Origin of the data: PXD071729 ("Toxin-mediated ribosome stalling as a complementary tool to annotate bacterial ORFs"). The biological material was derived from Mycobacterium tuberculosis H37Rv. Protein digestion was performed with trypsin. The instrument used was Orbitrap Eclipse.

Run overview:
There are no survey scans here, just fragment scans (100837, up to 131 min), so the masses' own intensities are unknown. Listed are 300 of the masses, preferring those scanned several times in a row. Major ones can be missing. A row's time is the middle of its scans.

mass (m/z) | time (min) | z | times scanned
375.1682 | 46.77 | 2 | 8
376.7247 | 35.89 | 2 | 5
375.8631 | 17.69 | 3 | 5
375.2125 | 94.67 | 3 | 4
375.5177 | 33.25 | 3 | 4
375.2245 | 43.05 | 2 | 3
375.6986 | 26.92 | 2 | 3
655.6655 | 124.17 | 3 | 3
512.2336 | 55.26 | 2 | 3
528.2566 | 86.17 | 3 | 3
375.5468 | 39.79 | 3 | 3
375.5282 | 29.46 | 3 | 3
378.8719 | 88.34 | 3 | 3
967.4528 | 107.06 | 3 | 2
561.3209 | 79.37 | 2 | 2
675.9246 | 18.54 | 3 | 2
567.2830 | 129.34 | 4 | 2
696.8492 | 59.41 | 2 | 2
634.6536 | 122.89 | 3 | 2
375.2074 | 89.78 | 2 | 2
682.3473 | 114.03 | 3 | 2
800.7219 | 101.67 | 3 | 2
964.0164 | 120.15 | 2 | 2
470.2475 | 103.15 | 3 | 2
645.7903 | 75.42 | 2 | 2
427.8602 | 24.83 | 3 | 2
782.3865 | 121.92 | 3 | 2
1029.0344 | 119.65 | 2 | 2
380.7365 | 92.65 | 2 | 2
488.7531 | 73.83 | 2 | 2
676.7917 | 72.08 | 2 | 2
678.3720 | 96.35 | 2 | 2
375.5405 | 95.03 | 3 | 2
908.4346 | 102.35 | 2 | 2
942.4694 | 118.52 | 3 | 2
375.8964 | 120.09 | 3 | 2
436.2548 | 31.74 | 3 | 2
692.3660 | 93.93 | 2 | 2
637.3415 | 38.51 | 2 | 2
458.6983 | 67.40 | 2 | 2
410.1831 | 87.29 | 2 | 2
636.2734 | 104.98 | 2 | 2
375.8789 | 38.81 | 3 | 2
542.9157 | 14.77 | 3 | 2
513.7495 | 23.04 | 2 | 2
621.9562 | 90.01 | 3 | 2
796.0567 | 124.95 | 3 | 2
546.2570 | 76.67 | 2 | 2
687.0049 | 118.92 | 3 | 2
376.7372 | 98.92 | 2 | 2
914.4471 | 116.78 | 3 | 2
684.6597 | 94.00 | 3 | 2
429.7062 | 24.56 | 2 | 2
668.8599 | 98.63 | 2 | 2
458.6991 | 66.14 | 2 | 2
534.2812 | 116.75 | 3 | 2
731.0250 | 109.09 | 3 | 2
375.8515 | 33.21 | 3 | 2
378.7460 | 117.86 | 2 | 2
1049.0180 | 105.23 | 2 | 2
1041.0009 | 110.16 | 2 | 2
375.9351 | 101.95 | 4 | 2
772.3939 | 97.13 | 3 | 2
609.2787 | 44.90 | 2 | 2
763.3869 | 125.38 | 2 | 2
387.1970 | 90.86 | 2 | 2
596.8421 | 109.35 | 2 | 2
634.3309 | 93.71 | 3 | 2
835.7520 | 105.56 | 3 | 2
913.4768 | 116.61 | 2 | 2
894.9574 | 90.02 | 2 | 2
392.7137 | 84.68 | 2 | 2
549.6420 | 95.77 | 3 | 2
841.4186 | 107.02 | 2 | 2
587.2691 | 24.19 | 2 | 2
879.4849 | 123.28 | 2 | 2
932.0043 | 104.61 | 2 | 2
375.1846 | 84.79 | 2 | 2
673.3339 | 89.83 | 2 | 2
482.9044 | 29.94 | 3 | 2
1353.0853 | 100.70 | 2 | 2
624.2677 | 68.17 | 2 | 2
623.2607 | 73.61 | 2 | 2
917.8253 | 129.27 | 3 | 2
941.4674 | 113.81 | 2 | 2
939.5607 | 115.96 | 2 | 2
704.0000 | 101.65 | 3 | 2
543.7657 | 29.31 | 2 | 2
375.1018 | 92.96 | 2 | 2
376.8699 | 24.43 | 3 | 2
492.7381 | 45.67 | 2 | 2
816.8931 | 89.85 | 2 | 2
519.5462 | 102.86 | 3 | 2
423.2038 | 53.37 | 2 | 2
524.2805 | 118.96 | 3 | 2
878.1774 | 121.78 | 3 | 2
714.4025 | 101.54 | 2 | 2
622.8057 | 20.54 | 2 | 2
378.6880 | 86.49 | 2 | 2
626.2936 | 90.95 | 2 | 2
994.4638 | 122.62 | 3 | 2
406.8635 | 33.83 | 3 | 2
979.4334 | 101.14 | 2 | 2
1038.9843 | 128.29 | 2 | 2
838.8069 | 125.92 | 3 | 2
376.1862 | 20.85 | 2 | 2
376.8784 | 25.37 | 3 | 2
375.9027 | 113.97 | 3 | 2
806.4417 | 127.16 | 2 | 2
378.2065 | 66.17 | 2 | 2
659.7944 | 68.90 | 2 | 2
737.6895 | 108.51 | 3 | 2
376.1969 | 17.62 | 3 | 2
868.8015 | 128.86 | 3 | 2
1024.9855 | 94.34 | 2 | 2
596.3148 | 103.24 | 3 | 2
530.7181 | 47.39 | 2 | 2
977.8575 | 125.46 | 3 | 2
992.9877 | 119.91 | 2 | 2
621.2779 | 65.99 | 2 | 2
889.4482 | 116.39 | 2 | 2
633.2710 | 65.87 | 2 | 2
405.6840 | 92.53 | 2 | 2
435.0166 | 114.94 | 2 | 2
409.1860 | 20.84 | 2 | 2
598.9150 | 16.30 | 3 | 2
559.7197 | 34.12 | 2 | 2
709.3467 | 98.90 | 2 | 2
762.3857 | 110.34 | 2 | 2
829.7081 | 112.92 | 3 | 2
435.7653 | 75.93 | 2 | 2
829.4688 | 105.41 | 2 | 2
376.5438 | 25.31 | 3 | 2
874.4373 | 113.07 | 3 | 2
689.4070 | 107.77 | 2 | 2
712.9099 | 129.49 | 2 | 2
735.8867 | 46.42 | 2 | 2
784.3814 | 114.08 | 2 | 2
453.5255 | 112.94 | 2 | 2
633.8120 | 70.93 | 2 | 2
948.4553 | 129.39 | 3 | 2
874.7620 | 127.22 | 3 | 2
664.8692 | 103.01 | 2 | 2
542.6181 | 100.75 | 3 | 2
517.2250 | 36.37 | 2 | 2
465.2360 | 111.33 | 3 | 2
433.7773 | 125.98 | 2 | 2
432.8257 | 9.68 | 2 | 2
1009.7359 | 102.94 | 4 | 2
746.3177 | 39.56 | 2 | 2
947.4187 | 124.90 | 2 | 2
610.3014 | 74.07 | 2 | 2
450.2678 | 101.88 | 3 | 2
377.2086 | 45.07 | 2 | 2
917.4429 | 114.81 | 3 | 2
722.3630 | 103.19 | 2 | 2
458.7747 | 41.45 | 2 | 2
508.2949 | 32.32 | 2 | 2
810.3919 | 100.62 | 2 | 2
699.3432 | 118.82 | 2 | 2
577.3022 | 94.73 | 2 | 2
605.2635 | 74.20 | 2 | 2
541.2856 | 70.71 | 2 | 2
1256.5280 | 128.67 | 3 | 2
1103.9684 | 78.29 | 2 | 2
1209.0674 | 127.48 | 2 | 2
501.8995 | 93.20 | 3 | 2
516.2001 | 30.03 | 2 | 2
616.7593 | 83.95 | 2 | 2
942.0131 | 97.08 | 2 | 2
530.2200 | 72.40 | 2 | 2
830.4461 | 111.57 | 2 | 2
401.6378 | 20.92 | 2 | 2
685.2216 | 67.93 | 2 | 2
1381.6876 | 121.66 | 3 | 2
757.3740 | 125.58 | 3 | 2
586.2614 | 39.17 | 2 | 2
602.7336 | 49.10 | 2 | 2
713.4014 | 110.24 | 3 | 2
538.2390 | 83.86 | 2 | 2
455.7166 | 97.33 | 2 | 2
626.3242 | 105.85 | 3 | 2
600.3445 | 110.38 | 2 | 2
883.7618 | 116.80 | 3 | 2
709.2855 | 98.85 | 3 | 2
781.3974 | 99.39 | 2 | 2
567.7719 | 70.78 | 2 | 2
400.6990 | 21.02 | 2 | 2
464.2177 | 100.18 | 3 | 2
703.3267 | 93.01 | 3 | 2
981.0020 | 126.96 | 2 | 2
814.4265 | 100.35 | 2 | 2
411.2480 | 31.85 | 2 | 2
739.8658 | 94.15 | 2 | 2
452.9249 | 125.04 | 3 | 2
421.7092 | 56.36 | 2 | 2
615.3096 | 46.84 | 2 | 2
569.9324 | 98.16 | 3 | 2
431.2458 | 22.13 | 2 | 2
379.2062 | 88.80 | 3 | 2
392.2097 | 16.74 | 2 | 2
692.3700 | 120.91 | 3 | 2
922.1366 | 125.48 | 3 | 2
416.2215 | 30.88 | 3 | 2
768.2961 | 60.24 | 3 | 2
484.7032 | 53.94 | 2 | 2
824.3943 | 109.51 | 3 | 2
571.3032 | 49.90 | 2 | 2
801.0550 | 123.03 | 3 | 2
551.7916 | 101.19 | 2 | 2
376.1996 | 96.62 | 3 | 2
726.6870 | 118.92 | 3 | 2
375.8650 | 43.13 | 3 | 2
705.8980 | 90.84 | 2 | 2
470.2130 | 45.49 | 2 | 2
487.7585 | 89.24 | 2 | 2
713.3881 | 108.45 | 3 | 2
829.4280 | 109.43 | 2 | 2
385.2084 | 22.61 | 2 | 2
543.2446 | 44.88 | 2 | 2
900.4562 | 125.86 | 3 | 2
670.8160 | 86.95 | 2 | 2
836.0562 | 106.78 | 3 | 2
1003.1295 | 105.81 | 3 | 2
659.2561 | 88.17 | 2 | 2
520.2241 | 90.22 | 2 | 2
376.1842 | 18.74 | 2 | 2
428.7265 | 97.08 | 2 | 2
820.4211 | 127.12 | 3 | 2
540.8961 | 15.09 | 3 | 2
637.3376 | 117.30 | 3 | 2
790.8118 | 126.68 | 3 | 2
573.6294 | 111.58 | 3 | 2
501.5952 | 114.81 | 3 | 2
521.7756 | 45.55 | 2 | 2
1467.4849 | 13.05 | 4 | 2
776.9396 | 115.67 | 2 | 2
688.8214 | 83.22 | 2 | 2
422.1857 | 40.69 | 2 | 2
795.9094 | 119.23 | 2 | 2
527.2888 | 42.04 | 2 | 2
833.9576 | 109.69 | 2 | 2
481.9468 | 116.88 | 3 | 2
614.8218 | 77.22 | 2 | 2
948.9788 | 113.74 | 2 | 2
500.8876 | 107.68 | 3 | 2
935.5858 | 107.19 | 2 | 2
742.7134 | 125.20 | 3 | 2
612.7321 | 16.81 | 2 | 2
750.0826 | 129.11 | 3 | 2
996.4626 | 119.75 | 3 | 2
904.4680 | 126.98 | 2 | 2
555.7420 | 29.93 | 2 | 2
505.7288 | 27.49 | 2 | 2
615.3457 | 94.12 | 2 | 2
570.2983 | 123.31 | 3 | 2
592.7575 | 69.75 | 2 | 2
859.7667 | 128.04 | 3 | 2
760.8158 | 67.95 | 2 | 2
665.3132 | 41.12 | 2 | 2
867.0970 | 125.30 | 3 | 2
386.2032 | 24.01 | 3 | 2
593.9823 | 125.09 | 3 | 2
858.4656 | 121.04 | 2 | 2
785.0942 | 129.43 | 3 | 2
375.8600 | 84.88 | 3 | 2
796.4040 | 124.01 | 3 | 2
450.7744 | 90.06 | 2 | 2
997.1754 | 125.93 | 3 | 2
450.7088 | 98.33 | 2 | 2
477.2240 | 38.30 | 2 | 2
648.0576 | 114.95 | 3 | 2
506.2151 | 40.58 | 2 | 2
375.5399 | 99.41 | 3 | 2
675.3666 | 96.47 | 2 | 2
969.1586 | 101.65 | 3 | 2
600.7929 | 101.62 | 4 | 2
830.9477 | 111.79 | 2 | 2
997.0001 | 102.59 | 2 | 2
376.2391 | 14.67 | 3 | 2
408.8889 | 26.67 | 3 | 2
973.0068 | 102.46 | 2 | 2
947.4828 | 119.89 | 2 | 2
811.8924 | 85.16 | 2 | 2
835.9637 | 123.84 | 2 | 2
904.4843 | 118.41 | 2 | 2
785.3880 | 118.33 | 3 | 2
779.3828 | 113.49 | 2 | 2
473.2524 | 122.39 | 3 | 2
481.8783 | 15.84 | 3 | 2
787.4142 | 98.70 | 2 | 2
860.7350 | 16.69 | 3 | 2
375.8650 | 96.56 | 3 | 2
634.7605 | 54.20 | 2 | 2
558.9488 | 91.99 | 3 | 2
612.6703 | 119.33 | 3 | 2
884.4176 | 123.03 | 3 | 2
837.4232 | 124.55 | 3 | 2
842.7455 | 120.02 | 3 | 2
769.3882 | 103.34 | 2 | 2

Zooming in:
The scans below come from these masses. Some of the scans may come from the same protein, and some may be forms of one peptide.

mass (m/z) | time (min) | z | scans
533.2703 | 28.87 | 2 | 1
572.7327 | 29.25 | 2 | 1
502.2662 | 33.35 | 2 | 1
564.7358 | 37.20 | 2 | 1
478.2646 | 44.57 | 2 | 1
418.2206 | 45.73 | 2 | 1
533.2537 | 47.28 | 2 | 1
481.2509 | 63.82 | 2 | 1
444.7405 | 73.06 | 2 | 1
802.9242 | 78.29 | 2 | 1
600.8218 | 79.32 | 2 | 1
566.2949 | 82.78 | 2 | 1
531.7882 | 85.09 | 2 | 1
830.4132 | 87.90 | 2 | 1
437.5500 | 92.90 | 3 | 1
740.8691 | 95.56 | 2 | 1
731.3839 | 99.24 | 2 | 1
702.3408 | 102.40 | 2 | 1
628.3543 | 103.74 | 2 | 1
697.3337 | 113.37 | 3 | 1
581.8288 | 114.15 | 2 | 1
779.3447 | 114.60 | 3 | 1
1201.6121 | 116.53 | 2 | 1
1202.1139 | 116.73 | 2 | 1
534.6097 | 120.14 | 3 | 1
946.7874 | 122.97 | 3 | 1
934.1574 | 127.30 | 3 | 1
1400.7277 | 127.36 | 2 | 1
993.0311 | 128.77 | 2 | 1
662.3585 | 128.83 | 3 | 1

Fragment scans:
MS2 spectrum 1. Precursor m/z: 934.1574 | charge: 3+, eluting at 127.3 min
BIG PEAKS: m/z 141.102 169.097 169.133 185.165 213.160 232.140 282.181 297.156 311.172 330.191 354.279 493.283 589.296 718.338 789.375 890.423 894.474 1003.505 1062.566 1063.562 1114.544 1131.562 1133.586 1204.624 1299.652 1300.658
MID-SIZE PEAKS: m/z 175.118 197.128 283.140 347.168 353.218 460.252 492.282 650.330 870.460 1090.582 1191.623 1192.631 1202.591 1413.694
Peak assignments:
- 175.118: y1
- 232.140: y2
- 347.168: y3
- 460.252: y4
- 589.296: y5
- 718.338: y6
- 789.375: y7
- 890.423: y8
- 1003.505: y9
- 1131.562: y10
- 1202.591: y11
- 1299.652: y12
- 650.330: y12(2+)
- 1413.694: y13
- 213.160: b2
- 1090.582: b11
- 1114.544: y10-17
- 185.165: a2
- 141.102: int. PA-28
- 169.097: int. PA
- 169.133: int. PV-28
- 197.128: int. PV
- 283.140: int. NPA
- 297.156: int. PAQ
- 311.172: int. PVN
- 1300.658: y12 iso1
Potential peptides:
  VLVTGFGPYGVTPVNPAQLTAEELDGR: confident

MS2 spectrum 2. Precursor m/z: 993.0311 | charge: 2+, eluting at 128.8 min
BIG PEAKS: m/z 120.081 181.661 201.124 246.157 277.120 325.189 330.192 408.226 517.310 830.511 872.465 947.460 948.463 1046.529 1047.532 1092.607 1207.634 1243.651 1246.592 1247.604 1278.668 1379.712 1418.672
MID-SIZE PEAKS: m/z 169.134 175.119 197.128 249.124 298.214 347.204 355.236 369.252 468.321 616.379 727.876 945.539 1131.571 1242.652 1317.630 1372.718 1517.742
Peak assignments:
- 175.119: y1
- 246.157: y2
- 872.465: y8
- 1131.571: y10
- 1246.592: y11
- 1317.630: y12
- 1418.672: y13
- 1517.742: y14
- 298.214: b3
- 369.252: b4
- 468.321: b5
- 1247.604: y11 iso1
Potential peptides:
  LALAVVTADC(+57.02)VPVLMADAR: confident
Probable second peptide in the scan: DISEYTADFDTLVGIATR, 2+, precursor 993.99. Ions: y3 347.204, y5 517.310, y6 616.379, y8 830.511, y9 945.539, y10 1092.607, y11 1207.634, y12 1278.668, y13 1379.712

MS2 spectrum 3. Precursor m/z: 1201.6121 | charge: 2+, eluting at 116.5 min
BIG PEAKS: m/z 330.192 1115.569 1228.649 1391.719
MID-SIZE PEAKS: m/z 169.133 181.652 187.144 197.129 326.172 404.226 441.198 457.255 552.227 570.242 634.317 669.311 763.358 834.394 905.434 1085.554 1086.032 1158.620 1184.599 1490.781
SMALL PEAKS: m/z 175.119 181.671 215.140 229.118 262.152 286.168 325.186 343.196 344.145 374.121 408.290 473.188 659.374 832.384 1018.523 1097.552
Peak assignments:
- 175.119: y1
- 262.152: y2
- 404.226: y4
- 634.317: y6
- 763.358: y7
- 834.394: y8
- 905.434: y9
- 1018.523: y10
- 1115.569: y11
- 1228.649: y12
- 1391.719: y13
- 1490.781: y14
- 215.140: b2
- 343.196: b3
- 1097.552: y11-18
- 1086.032: y20-17(2+)
- 197.129: b2-18
- 325.186: b3-18
- 326.172: b3-17
- 187.144: a2
- 229.118: int. VE
- 344.145: int. VED
- 374.121: int. EDE
- 441.198: int. PVED
- 473.188: int. VEDE
- 570.242: int. PVEDE
- 669.311: int. PVEDEV
Potential peptides:
  TLQPVEDEVYLPIAAETEAASR: confident

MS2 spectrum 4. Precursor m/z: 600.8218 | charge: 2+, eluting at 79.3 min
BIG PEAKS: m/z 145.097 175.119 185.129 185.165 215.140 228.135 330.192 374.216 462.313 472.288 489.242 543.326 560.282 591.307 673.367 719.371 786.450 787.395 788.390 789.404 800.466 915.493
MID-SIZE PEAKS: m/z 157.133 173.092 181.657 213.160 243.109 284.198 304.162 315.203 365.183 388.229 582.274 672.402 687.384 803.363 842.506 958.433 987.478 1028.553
Peak assignments:
- 175.119: y1
- 374.216: y3
- 489.242: y4
- 560.282: y5
- 673.367: y6
- 786.450: y7
- 1028.553: y9
- 173.092: b2
- 145.097: a2
Potential peptides:
  TANQLLADAQR: confident

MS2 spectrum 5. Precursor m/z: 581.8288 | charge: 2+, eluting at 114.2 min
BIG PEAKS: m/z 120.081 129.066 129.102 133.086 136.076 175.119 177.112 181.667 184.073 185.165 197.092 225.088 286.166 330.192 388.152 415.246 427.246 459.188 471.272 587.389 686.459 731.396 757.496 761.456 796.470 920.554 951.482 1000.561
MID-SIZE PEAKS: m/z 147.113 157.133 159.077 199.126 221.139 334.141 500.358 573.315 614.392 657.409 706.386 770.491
Peak assignments: none
Potential peptides: no reliable match

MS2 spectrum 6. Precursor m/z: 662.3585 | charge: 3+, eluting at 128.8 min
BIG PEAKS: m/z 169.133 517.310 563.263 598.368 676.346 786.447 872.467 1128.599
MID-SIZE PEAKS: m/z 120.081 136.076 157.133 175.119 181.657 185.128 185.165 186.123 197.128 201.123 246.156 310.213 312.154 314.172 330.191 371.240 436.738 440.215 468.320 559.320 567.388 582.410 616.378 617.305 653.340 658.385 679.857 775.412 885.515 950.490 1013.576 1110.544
Same neutral mass as scan 2, at another charge and at about the same time. The peaks in common include scan 2's b5, y1, y2 and y8.
Peak assignments:
- 175.119: y1
- 246.156: y2
- 563.263: y5
- 676.346: y6
- 775.412: y7
- 872.467: y8
- 436.738: y8(2+)
- 185.128: b2
- 468.320: b5
- 567.388: b6
- 157.133: a2
- 169.133: int. VP-28
- 197.128: int. VP
- 201.123: int. VT
- 310.213: int. PVL
Potential peptides:
  LALAVVTADC(+57.02)VPVLMADAR: confident

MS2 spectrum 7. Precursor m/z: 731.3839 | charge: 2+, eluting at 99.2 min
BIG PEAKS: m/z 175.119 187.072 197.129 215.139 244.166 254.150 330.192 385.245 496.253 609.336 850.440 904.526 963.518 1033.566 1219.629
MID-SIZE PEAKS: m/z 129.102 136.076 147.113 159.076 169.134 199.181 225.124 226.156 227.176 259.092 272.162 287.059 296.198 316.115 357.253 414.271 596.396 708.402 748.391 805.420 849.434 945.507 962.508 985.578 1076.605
Peak assignments:
- 175.119: y1
- 496.253: y4
- 609.336: y5
- 708.402: y6
- 904.526: y8
- 1033.566: y9
- 1219.629: y11
- 225.124: b2-18
- 215.139: a2
- 272.162: a3
- 296.198: int. PVV
- 316.115: int. GEE
- 136.076: imm. Y
Potential peptides:
  ELGEEPVVLGTYR: confident

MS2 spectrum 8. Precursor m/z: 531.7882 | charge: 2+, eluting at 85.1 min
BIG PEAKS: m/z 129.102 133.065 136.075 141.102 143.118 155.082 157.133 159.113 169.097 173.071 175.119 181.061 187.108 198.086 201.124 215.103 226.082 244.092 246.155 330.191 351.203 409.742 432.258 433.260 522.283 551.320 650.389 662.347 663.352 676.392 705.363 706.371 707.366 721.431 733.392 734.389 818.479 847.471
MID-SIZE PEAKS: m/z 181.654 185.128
Peak assignments:
- 351.203: y3
- 551.320: y5
- 650.389: y6
- 721.431: y7
- 818.479: y8
- 409.742: y8(2+)
- 244.092: b2
- 129.102: y1-18
- 226.082: b2-18
- 522.283: precursor-18(2+)
Potential peptides:
  QDPAVTVGFK as its M+1 isotope: confident

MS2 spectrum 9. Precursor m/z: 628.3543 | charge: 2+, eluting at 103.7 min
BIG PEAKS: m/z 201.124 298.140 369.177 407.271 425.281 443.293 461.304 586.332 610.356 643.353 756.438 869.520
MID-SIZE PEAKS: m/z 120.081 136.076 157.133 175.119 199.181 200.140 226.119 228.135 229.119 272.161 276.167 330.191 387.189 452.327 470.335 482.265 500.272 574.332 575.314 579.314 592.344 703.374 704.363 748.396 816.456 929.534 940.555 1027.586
Peak assignments:
- 175.119: y1
- 586.332: y6
- 643.353: y7
- 756.438: y8
- 869.520: y9
- 940.555: y10
- 1027.586: y11
- 229.119: b2
- 387.189: b4
- 500.272: b5
- 298.140: b3-18
- 369.177: b4-18
- 482.265: b5-18
- 201.124: a2
- 226.119: int. GPA
- 272.161: int. ISA
Potential peptides:
  DISALLGPAVSGR: confident

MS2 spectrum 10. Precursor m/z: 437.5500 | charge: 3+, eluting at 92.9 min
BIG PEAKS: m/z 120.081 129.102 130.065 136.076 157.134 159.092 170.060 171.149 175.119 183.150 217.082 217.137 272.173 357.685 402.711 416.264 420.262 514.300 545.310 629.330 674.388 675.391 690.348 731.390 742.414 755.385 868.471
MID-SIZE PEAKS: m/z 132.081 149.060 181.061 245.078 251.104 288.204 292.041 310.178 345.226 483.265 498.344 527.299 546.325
Peak assignments:
- 175.119: y1
- 288.204: y2
- 755.385: y6
- 868.471: y7
- 483.265: y8(2+)
- 245.078: b2
- 217.082: a2
Potential peptides:
  DETPLSNHELR: confident
Probable second peptide in the scan: AAWEALGR, 2+, precursor 437.23. Ions: y3 345.226, y4 416.264, y5 545.310, y6 731.390

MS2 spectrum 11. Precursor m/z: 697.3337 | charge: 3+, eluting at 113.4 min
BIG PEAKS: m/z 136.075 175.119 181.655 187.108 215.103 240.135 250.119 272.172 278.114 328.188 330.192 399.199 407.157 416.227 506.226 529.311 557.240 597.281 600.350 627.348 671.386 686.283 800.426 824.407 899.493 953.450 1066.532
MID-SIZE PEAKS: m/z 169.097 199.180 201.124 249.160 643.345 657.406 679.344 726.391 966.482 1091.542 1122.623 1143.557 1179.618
Peak assignments:
- 175.119: y1
- 416.227: y4
- 529.311: y5
- 600.350: y6
- 671.386: y7
- 800.426: y8
- 899.493: y9
- 1143.557: y11
- 278.114: b2
- 407.157: b3
- 506.226: b4
- 399.199: y4-17
- 250.119: a2
- 169.097: int. PA
- 240.135: int. PAA
- 557.240: int. PAAMAD
- 136.075: imm. Y
Potential peptides:
  NYEVPAAMADEVEAALPGSR: confident

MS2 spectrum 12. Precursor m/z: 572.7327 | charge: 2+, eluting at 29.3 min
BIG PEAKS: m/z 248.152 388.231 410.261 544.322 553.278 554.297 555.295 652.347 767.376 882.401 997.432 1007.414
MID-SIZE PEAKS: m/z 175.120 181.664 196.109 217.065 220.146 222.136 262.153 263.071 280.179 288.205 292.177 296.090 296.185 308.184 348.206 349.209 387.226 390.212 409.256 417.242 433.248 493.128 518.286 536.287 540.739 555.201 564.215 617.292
Peak assignments:
- 175.120: y1
- 262.153: y2
- 390.212: y3
- 553.278: y4
- 652.347: y5
- 767.376: y6
- 882.401: y7
- 997.432: y8
- 263.071: b2
- 493.128: b4
- 540.739: precursor-64(2+)
Potential peptides:
  M(+15.99)DDDVYQSR: confident

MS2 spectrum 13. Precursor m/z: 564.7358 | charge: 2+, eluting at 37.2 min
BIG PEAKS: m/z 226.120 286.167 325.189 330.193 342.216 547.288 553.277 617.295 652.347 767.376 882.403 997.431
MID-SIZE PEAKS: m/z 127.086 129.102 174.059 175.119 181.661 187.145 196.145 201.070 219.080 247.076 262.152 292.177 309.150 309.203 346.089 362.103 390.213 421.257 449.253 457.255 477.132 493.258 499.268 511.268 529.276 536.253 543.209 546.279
Against scan 12, this peptide measures about 15.99 Da lighter. Recurring here: that scan's y1, y2, y3, y4, y5, y6, y7 and y8. Moved by the same mass: scan 12's b2 to 247.076, b4 to 477.132.
Peak assignments:
- 175.119: y1
- 262.152: y2
- 390.213: y3
- 553.277: y4
- 652.347: y5
- 767.376: y6
- 882.403: y7
- 997.431: y8
- 247.076: b2
- 362.103: b3
- 477.132: b4
- 536.253: y4-17
- 219.080: a2
- 346.089: int. DDD
Potential peptides:
  MDDDVYQSR: confident

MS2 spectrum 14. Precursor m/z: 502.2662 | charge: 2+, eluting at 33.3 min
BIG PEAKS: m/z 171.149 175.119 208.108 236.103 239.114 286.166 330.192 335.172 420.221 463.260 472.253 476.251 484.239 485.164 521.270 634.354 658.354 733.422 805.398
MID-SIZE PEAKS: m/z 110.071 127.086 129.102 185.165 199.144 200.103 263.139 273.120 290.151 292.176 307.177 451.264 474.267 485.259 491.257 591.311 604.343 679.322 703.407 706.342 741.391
Peak assignments:
- 175.119: y1
- 472.253: y4
- 286.166: y5(2+)
- 658.354: y6
- 805.398: y7
- 199.144: b2
- 741.391: y7-64
- 171.149: a2
Potential peptides:
  VVM(+15.99)SVPAER: confident

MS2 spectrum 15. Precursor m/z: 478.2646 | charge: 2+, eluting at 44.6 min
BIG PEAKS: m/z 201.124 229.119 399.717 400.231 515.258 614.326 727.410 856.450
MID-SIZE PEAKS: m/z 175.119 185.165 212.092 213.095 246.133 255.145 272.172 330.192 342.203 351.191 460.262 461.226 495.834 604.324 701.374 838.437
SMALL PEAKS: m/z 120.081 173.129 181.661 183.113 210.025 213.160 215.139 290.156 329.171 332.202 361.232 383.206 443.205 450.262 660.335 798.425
Peak assignments:
- 175.119: y1
- 272.172: y2
- 400.231: y3
- 515.258: y4
- 614.326: y5
- 727.410: y6
- 856.450: y7
- 229.119: b2
- 342.203: b3
- 255.145: y2-17
- 383.206: y3-17
- 838.437: y7-18
- 201.124: a2
- 185.165: int. LV-28
- 213.160: int. LV
Potential peptides:
  VELVDQPR: confident

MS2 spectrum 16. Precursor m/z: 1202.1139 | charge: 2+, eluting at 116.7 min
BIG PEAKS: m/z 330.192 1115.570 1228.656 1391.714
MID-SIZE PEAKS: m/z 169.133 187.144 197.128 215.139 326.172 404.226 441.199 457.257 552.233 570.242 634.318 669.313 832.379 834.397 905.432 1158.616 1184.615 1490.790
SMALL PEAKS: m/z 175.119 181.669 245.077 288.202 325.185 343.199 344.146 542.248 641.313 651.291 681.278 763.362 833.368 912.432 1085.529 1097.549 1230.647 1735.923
Peak assignments:
- 175.119: y1
- 404.226: y4
- 634.318: y6
- 763.362: y7
- 834.397: y8
- 905.432: y9
- 1115.570: y11
- 1228.656: y12
- 1391.714: y13
- 1490.790: y14
- 215.139: b2
- 343.199: b3
- 912.432: b8
- 1097.549: y11-18
- 1085.529: y20-18(2+)
- 197.128: b2-18
- 325.185: b3-18
- 326.172: b3-17
- 187.144: a2
- 245.077: int. ED
- 344.146: int. VED
- 441.199: int. PVED
- 570.242: int. PVEDE
- 669.313: int. PVEDEV
Potential peptides:
  TLQPVEDEVYLPIAAETEAASR as its M+1 isotope: confident

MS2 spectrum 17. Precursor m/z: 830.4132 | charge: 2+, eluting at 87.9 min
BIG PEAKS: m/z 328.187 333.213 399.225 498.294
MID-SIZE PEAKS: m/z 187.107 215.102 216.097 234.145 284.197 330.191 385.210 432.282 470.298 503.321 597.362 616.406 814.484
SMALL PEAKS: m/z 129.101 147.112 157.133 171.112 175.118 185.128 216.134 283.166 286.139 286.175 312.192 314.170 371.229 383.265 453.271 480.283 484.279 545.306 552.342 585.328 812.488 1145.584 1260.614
Peak assignments:
- 175.118: y1
- 545.306: y5
- 814.484: y8
- 1145.584: y11
- 1260.614: y12
- 216.097: b2
- 399.225: y8-17(2+)
- 286.139: int. DGL
- 286.175: int. TAL
- 371.229: int. GLVT
- 385.210: int. DGLV
Potential peptides:
  NTALDDTDGLVTATPR: fairly confident

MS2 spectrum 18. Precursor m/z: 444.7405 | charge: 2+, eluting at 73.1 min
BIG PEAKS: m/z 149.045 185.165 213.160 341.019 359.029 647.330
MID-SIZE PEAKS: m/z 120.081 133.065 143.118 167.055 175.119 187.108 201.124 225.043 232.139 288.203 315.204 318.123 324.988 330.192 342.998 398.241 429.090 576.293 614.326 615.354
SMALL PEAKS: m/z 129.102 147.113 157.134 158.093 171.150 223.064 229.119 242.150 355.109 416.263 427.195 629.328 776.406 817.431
Peak assignments:
- 175.119: y1
- 288.203: y2
- 416.263: y3
- 576.293: y4
- 647.330: y5
- 817.431: y7
- 242.150: b3
- 158.093: y1-17
Potential peptides:
  AGIAC(+57.02)QLR: confident

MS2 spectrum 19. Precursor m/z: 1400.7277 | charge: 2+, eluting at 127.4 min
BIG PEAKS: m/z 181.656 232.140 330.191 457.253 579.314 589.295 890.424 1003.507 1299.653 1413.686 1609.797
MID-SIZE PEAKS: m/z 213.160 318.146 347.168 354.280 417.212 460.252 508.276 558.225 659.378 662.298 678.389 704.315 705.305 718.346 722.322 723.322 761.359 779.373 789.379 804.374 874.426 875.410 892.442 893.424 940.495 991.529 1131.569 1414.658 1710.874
Same neutral mass as scan 1, in a different charge state and at about the same time. The peaks in common include scan 1's y5, y6, y7, y8, y9, y10, y12 and y13.
Peak assignments:
- 232.140: y2
- 347.168: y3
- 460.252: y4
- 589.295: y5
- 718.346: y6
- 789.379: y7
- 890.424: y8
- 1003.507: y9
- 1131.569: y10
- 1299.653: y12
- 1413.686: y13
- 1609.797: y15
- 1710.874: y16
- 213.160: b2
- 991.529: b10
- 318.146: int. GPY
- 417.212: int. PYGV
Potential peptides:
  VLVTGFGPYGVTPVNPAQLTAEELDGR: confident

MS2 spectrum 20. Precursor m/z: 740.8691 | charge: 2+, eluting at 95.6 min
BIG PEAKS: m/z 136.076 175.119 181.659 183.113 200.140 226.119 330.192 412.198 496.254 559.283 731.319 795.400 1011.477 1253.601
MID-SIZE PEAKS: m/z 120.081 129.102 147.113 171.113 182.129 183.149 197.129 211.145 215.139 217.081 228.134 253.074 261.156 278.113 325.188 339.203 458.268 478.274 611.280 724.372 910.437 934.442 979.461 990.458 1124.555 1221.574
Peak assignments:
- 175.119: y1
- 496.254: y4
- 611.280: y5
- 724.372: y6
- 795.400: y7
- 910.437: y8
- 1011.477: y9
- 1124.555: y10
- 1253.601: y11
- 228.134: b2
- 200.140: a2
- 136.076: imm. Y
Potential peptides:
  QVELTDAIDTYGR: confident

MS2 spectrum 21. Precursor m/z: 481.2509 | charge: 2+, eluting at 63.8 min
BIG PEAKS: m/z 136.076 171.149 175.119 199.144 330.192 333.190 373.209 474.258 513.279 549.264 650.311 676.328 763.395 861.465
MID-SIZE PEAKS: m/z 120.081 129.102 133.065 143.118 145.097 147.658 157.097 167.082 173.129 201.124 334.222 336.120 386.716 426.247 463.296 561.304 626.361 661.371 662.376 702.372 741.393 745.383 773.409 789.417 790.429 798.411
Peak assignments:
- 175.119: y1
- 474.258: y4
- 561.304: y5
- 676.328: y6
- 789.417: y7
- 145.097: a2
Potential peptides:
  TALDSAVER: fairly confident
Probable second peptide in the scan: YGDISGPPR, 2+, precursor 481.24. Ions: b3 336.120, y4 426.247, y5 513.279, y6 626.361, y7 741.393, y8 798.411

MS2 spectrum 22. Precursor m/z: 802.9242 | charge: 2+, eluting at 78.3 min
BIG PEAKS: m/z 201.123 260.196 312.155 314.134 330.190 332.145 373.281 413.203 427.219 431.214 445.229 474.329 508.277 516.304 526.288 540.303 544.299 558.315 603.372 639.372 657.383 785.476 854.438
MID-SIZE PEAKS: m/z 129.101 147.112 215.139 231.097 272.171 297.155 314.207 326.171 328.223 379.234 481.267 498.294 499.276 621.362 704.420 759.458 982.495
Peak assignments:
- 272.171: y2
- 854.438: y8
- 982.495: y9
Potential peptides:
  NLPAQVQPEGAVEPR: tentative

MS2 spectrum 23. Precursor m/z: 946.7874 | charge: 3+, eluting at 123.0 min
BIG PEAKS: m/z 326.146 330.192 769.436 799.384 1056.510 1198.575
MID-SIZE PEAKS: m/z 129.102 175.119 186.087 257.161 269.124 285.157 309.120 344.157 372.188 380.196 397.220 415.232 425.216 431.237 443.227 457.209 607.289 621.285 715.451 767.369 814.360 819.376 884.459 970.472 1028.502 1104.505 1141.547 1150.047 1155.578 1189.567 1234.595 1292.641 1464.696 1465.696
Peak assignments:
- 175.119: y1
- 431.237: y4
- 769.436: y8
- 884.459: y9
- 1056.510: y11
- 1155.578: y12
- 1292.641: y13
- 1464.696: y15
- 970.472: y19(2+)
- 1150.047: y22(2+)
- 1198.575: y23(2+)
- 186.087: b3
- 285.157: b4
- 372.188: b5
- 443.227: b6
- 1189.567: y23-18(2+)
- 425.216: b6-18
- 257.161: a4
- 415.232: a6
- 457.209: int. PPFD
- 1465.696: y15 iso1
Potential peptides:
  AGGVSAPPFDTFNLGDHVGDDPAAVAANR: confident

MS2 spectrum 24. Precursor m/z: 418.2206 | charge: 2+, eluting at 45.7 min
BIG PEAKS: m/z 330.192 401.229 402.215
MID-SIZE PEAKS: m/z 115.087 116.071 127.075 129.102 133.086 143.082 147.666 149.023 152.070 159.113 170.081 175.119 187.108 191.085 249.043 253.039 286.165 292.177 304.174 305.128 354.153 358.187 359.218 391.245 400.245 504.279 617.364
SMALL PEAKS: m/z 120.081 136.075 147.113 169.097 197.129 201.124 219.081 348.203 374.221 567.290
Peak assignments:
- 175.119: y1
- 504.279: y4
- 617.364: y5
- 219.081: b2
- 191.085: a2
- 304.174: a3
Potential peptides:
  SMITVER: fairly confident

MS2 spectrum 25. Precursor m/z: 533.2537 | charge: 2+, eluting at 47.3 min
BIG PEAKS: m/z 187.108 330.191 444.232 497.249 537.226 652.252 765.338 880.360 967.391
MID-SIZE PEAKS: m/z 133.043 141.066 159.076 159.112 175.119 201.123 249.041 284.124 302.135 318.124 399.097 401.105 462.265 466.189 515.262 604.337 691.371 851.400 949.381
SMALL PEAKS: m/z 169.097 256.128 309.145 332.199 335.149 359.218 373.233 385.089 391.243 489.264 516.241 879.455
Peak assignments:
- 175.119: y1
- 462.265: y4
- 604.337: y6
- 691.371: y7
- 851.400: y8
- 187.108: a2
- 133.043: imm. C(cam)
Potential peptides:
  DVC(+57.02)SAASSLR: fairly confident
Probable second peptide in the scan: VSDLDAMC(+57.02)R, 2+, precursor 533.74. Ions: b3 302.135, y2 335.149, y3 466.189, y4 537.226, y5 652.252, y6 765.338, y7 880.360, y8 967.391

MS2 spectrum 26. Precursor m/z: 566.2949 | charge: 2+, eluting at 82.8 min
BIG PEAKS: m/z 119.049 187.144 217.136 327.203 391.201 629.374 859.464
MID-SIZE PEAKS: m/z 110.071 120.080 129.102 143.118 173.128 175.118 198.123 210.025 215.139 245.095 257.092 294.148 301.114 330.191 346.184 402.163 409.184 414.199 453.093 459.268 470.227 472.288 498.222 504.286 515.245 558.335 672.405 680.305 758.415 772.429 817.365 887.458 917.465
Peak assignments:
- 175.118: y1
- 772.429: y7
- 887.458: y8
- 217.136: a2
Potential peptides:
  MLDNTTAPLR: fairly confident

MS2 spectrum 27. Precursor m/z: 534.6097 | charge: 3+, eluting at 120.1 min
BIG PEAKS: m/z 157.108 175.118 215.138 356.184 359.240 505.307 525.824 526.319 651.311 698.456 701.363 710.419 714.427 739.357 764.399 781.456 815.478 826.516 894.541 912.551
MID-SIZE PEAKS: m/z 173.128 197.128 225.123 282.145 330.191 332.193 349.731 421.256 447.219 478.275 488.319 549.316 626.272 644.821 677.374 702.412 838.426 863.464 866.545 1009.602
Peak assignments:
- 332.193: y3
- 447.219: y4
- 651.311: y6
- 764.399: y7
- 863.464: y8
- 626.272: b6
- 739.357: b7
- 838.426: b8
Potential peptides:
  TC(+57.02)VAHGIVLGFDGQK: fairly confident

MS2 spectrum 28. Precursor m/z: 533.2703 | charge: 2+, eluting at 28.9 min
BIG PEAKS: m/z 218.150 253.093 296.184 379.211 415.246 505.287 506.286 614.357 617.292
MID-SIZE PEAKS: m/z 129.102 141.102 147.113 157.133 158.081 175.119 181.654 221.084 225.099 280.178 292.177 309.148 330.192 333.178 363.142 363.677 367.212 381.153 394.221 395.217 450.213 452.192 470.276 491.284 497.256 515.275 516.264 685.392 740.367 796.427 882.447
Peak assignments:
- 147.113: y1
- 218.150: y2
- 333.178: y3
- 614.357: y6
- 685.392: y7
- 253.093: b2
- 381.153: b3
- 452.192: b4
- 129.102: y1-18
- 796.427: y8-17
- 363.142: b3-18
- 225.099: a2
Potential peptides:
  DHQAPALDAK: confident

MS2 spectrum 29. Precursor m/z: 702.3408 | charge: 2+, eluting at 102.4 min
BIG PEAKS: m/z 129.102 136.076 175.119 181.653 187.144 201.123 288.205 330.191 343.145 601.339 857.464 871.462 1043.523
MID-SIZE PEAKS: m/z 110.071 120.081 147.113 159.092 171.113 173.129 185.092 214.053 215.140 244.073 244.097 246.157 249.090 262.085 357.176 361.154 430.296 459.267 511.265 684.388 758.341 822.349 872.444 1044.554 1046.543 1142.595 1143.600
Peak assignments:
- 175.119: y1
- 857.464: y7
- 1043.523: y9
- 1142.595: y10
- 262.085: b2
- 361.154: b3
- 244.073: b2-18
- 343.145: b3-18
- 110.071: imm. H
- 120.081: imm. F
- 1143.600: y10 iso1
Potential peptides:
  C(+57.02)TVADPTLFSHR: fairly confident

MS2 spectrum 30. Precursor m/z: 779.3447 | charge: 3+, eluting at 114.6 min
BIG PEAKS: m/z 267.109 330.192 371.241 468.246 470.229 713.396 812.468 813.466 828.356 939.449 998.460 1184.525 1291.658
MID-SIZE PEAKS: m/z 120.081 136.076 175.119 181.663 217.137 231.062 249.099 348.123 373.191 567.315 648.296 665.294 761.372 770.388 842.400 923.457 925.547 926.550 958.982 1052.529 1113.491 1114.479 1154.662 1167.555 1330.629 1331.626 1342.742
Peak assignments:
- 175.119: y1
- 842.400: y7
- 939.449: y8
- 470.229: y8(2+)
- 1052.529: y9
- 1167.555: y10
- 1330.629: y11
- 231.062: b2
- 348.123: int. ESM
- 136.076: imm. Y
- 1331.626: y11 iso1
Potential peptides:
  DDLSESMEVYDIPGAC(+57.02)EHLR: fairly confident
Probable second peptide in the scan: LTSTDLIVGGLDPVR, 2+, precursor 778.44. Ions: y3 371.241, y7 713.396, y8 812.468, y9 925.547

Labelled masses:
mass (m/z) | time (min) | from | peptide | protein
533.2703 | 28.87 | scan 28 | DHQAPALDAK | Possible integral membrane protein (O53930)
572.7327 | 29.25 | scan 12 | M(+15.99)DDDVYQSR | ileS
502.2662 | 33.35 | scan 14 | VVM(+15.99)SVPAER | ileS
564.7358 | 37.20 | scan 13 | MDDDVYQSR | ileS
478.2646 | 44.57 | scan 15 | VELVDQPR | Rv2149c
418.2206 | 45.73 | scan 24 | SMITVER | pcp
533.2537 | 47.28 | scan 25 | DVC(+57.02)SAASSLR | ileS
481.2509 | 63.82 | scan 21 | TALDSAVER | Possible integral membrane protein (O53930)
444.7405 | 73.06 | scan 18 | AGIAC(+57.02)QLR | Rv2149c
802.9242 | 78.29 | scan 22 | NLPAQVQPEGAVEPR (uncertain) | Possible integral membrane protein (O53930), if the peptide is right
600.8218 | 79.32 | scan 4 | TANQLLADAQR | Possible integral membrane protein (O53930)
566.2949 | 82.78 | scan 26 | MLDNTTAPLR | Possible integral membrane protein (O53930)
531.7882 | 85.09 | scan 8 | QDPAVTVGFK as its M+1 isotope | ileS
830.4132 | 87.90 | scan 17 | NTALDDTDGLVTATPR | Rv2149c
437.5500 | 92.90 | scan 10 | DETPLSNHELR | ileS
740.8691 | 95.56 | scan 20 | QVELTDAIDTYGR | ileS
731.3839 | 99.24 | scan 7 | ELGEEPVVLGTYR | ileS
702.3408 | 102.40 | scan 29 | C(+57.02)TVADPTLFSHR | Rv2149c
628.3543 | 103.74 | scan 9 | DISALLGPAVSGR | Rv2149c
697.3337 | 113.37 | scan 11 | NYEVPAAMADEVEAALPGSR | Rv2149c
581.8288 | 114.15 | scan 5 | unknown | -
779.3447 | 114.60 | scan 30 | DDLSESMEVYDIPGAC(+57.02)EHLR | ileS
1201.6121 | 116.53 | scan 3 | TLQPVEDEVYLPIAAETEAASR | Possible integral membrane protein (O53930)
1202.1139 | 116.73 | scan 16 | TLQPVEDEVYLPIAAETEAASR as its M+1 isotope | Possible integral membrane protein (O53930)
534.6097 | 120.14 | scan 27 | TC(+57.02)VAHGIVLGFDGQK | ileS
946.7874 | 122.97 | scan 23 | AGGVSAPPFDTFNLGDHVGDDPAAVAANR | Rv2149c
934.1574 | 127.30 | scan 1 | VLVTGFGPYGVTPVNPAQLTAEELDGR | pcp
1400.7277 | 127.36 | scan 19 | VLVTGFGPYGVTPVNPAQLTAEELDGR | pcp
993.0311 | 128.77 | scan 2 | LALAVVTADC(+57.02)VPVLMADAR | Rv2149c
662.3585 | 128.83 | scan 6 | LALAVVTADC(+57.02)VPVLMADAR | Rv2149c

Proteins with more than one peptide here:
- Scans 1, 19 and 24: 2 peptides of Pyrrolidone-carboxylate peptidase (pcp, P9WIJ5). These scans cover residues 4-30 and 75-81 of its 222 residues.
- Scans 2, 6, 9, 11, 15, 17, 18, 23 and 29: 8 peptides of Purine nucleoside phosphorylase Rv2149c (Rv2149c, P9WKD5). These scans cover residues 28-56, 81-123, 158-190, 204-211 and 224-235 of its 250 residues.
- Scans 3, 4, 16, 21, 26 and 28: 5 peptides of Possible integral membrane protein (Rv1779c, O53930). These scans cover residues 165-173, 212-222, 232-241, 389-410 and 476-485 of its 597 residues. Scan 22 may belong here too.
- Scans 7, 8, 10, 12, 13, 14, 20, 25, 27 and 30: 9 peptides of Isoleucine--tRNA ligase (ileS, P9WFV3). These scans cover residues 190-219, 281-293, 605-619, 713-732, 819-828, 867-879 and 991-999 of its 1041 residues.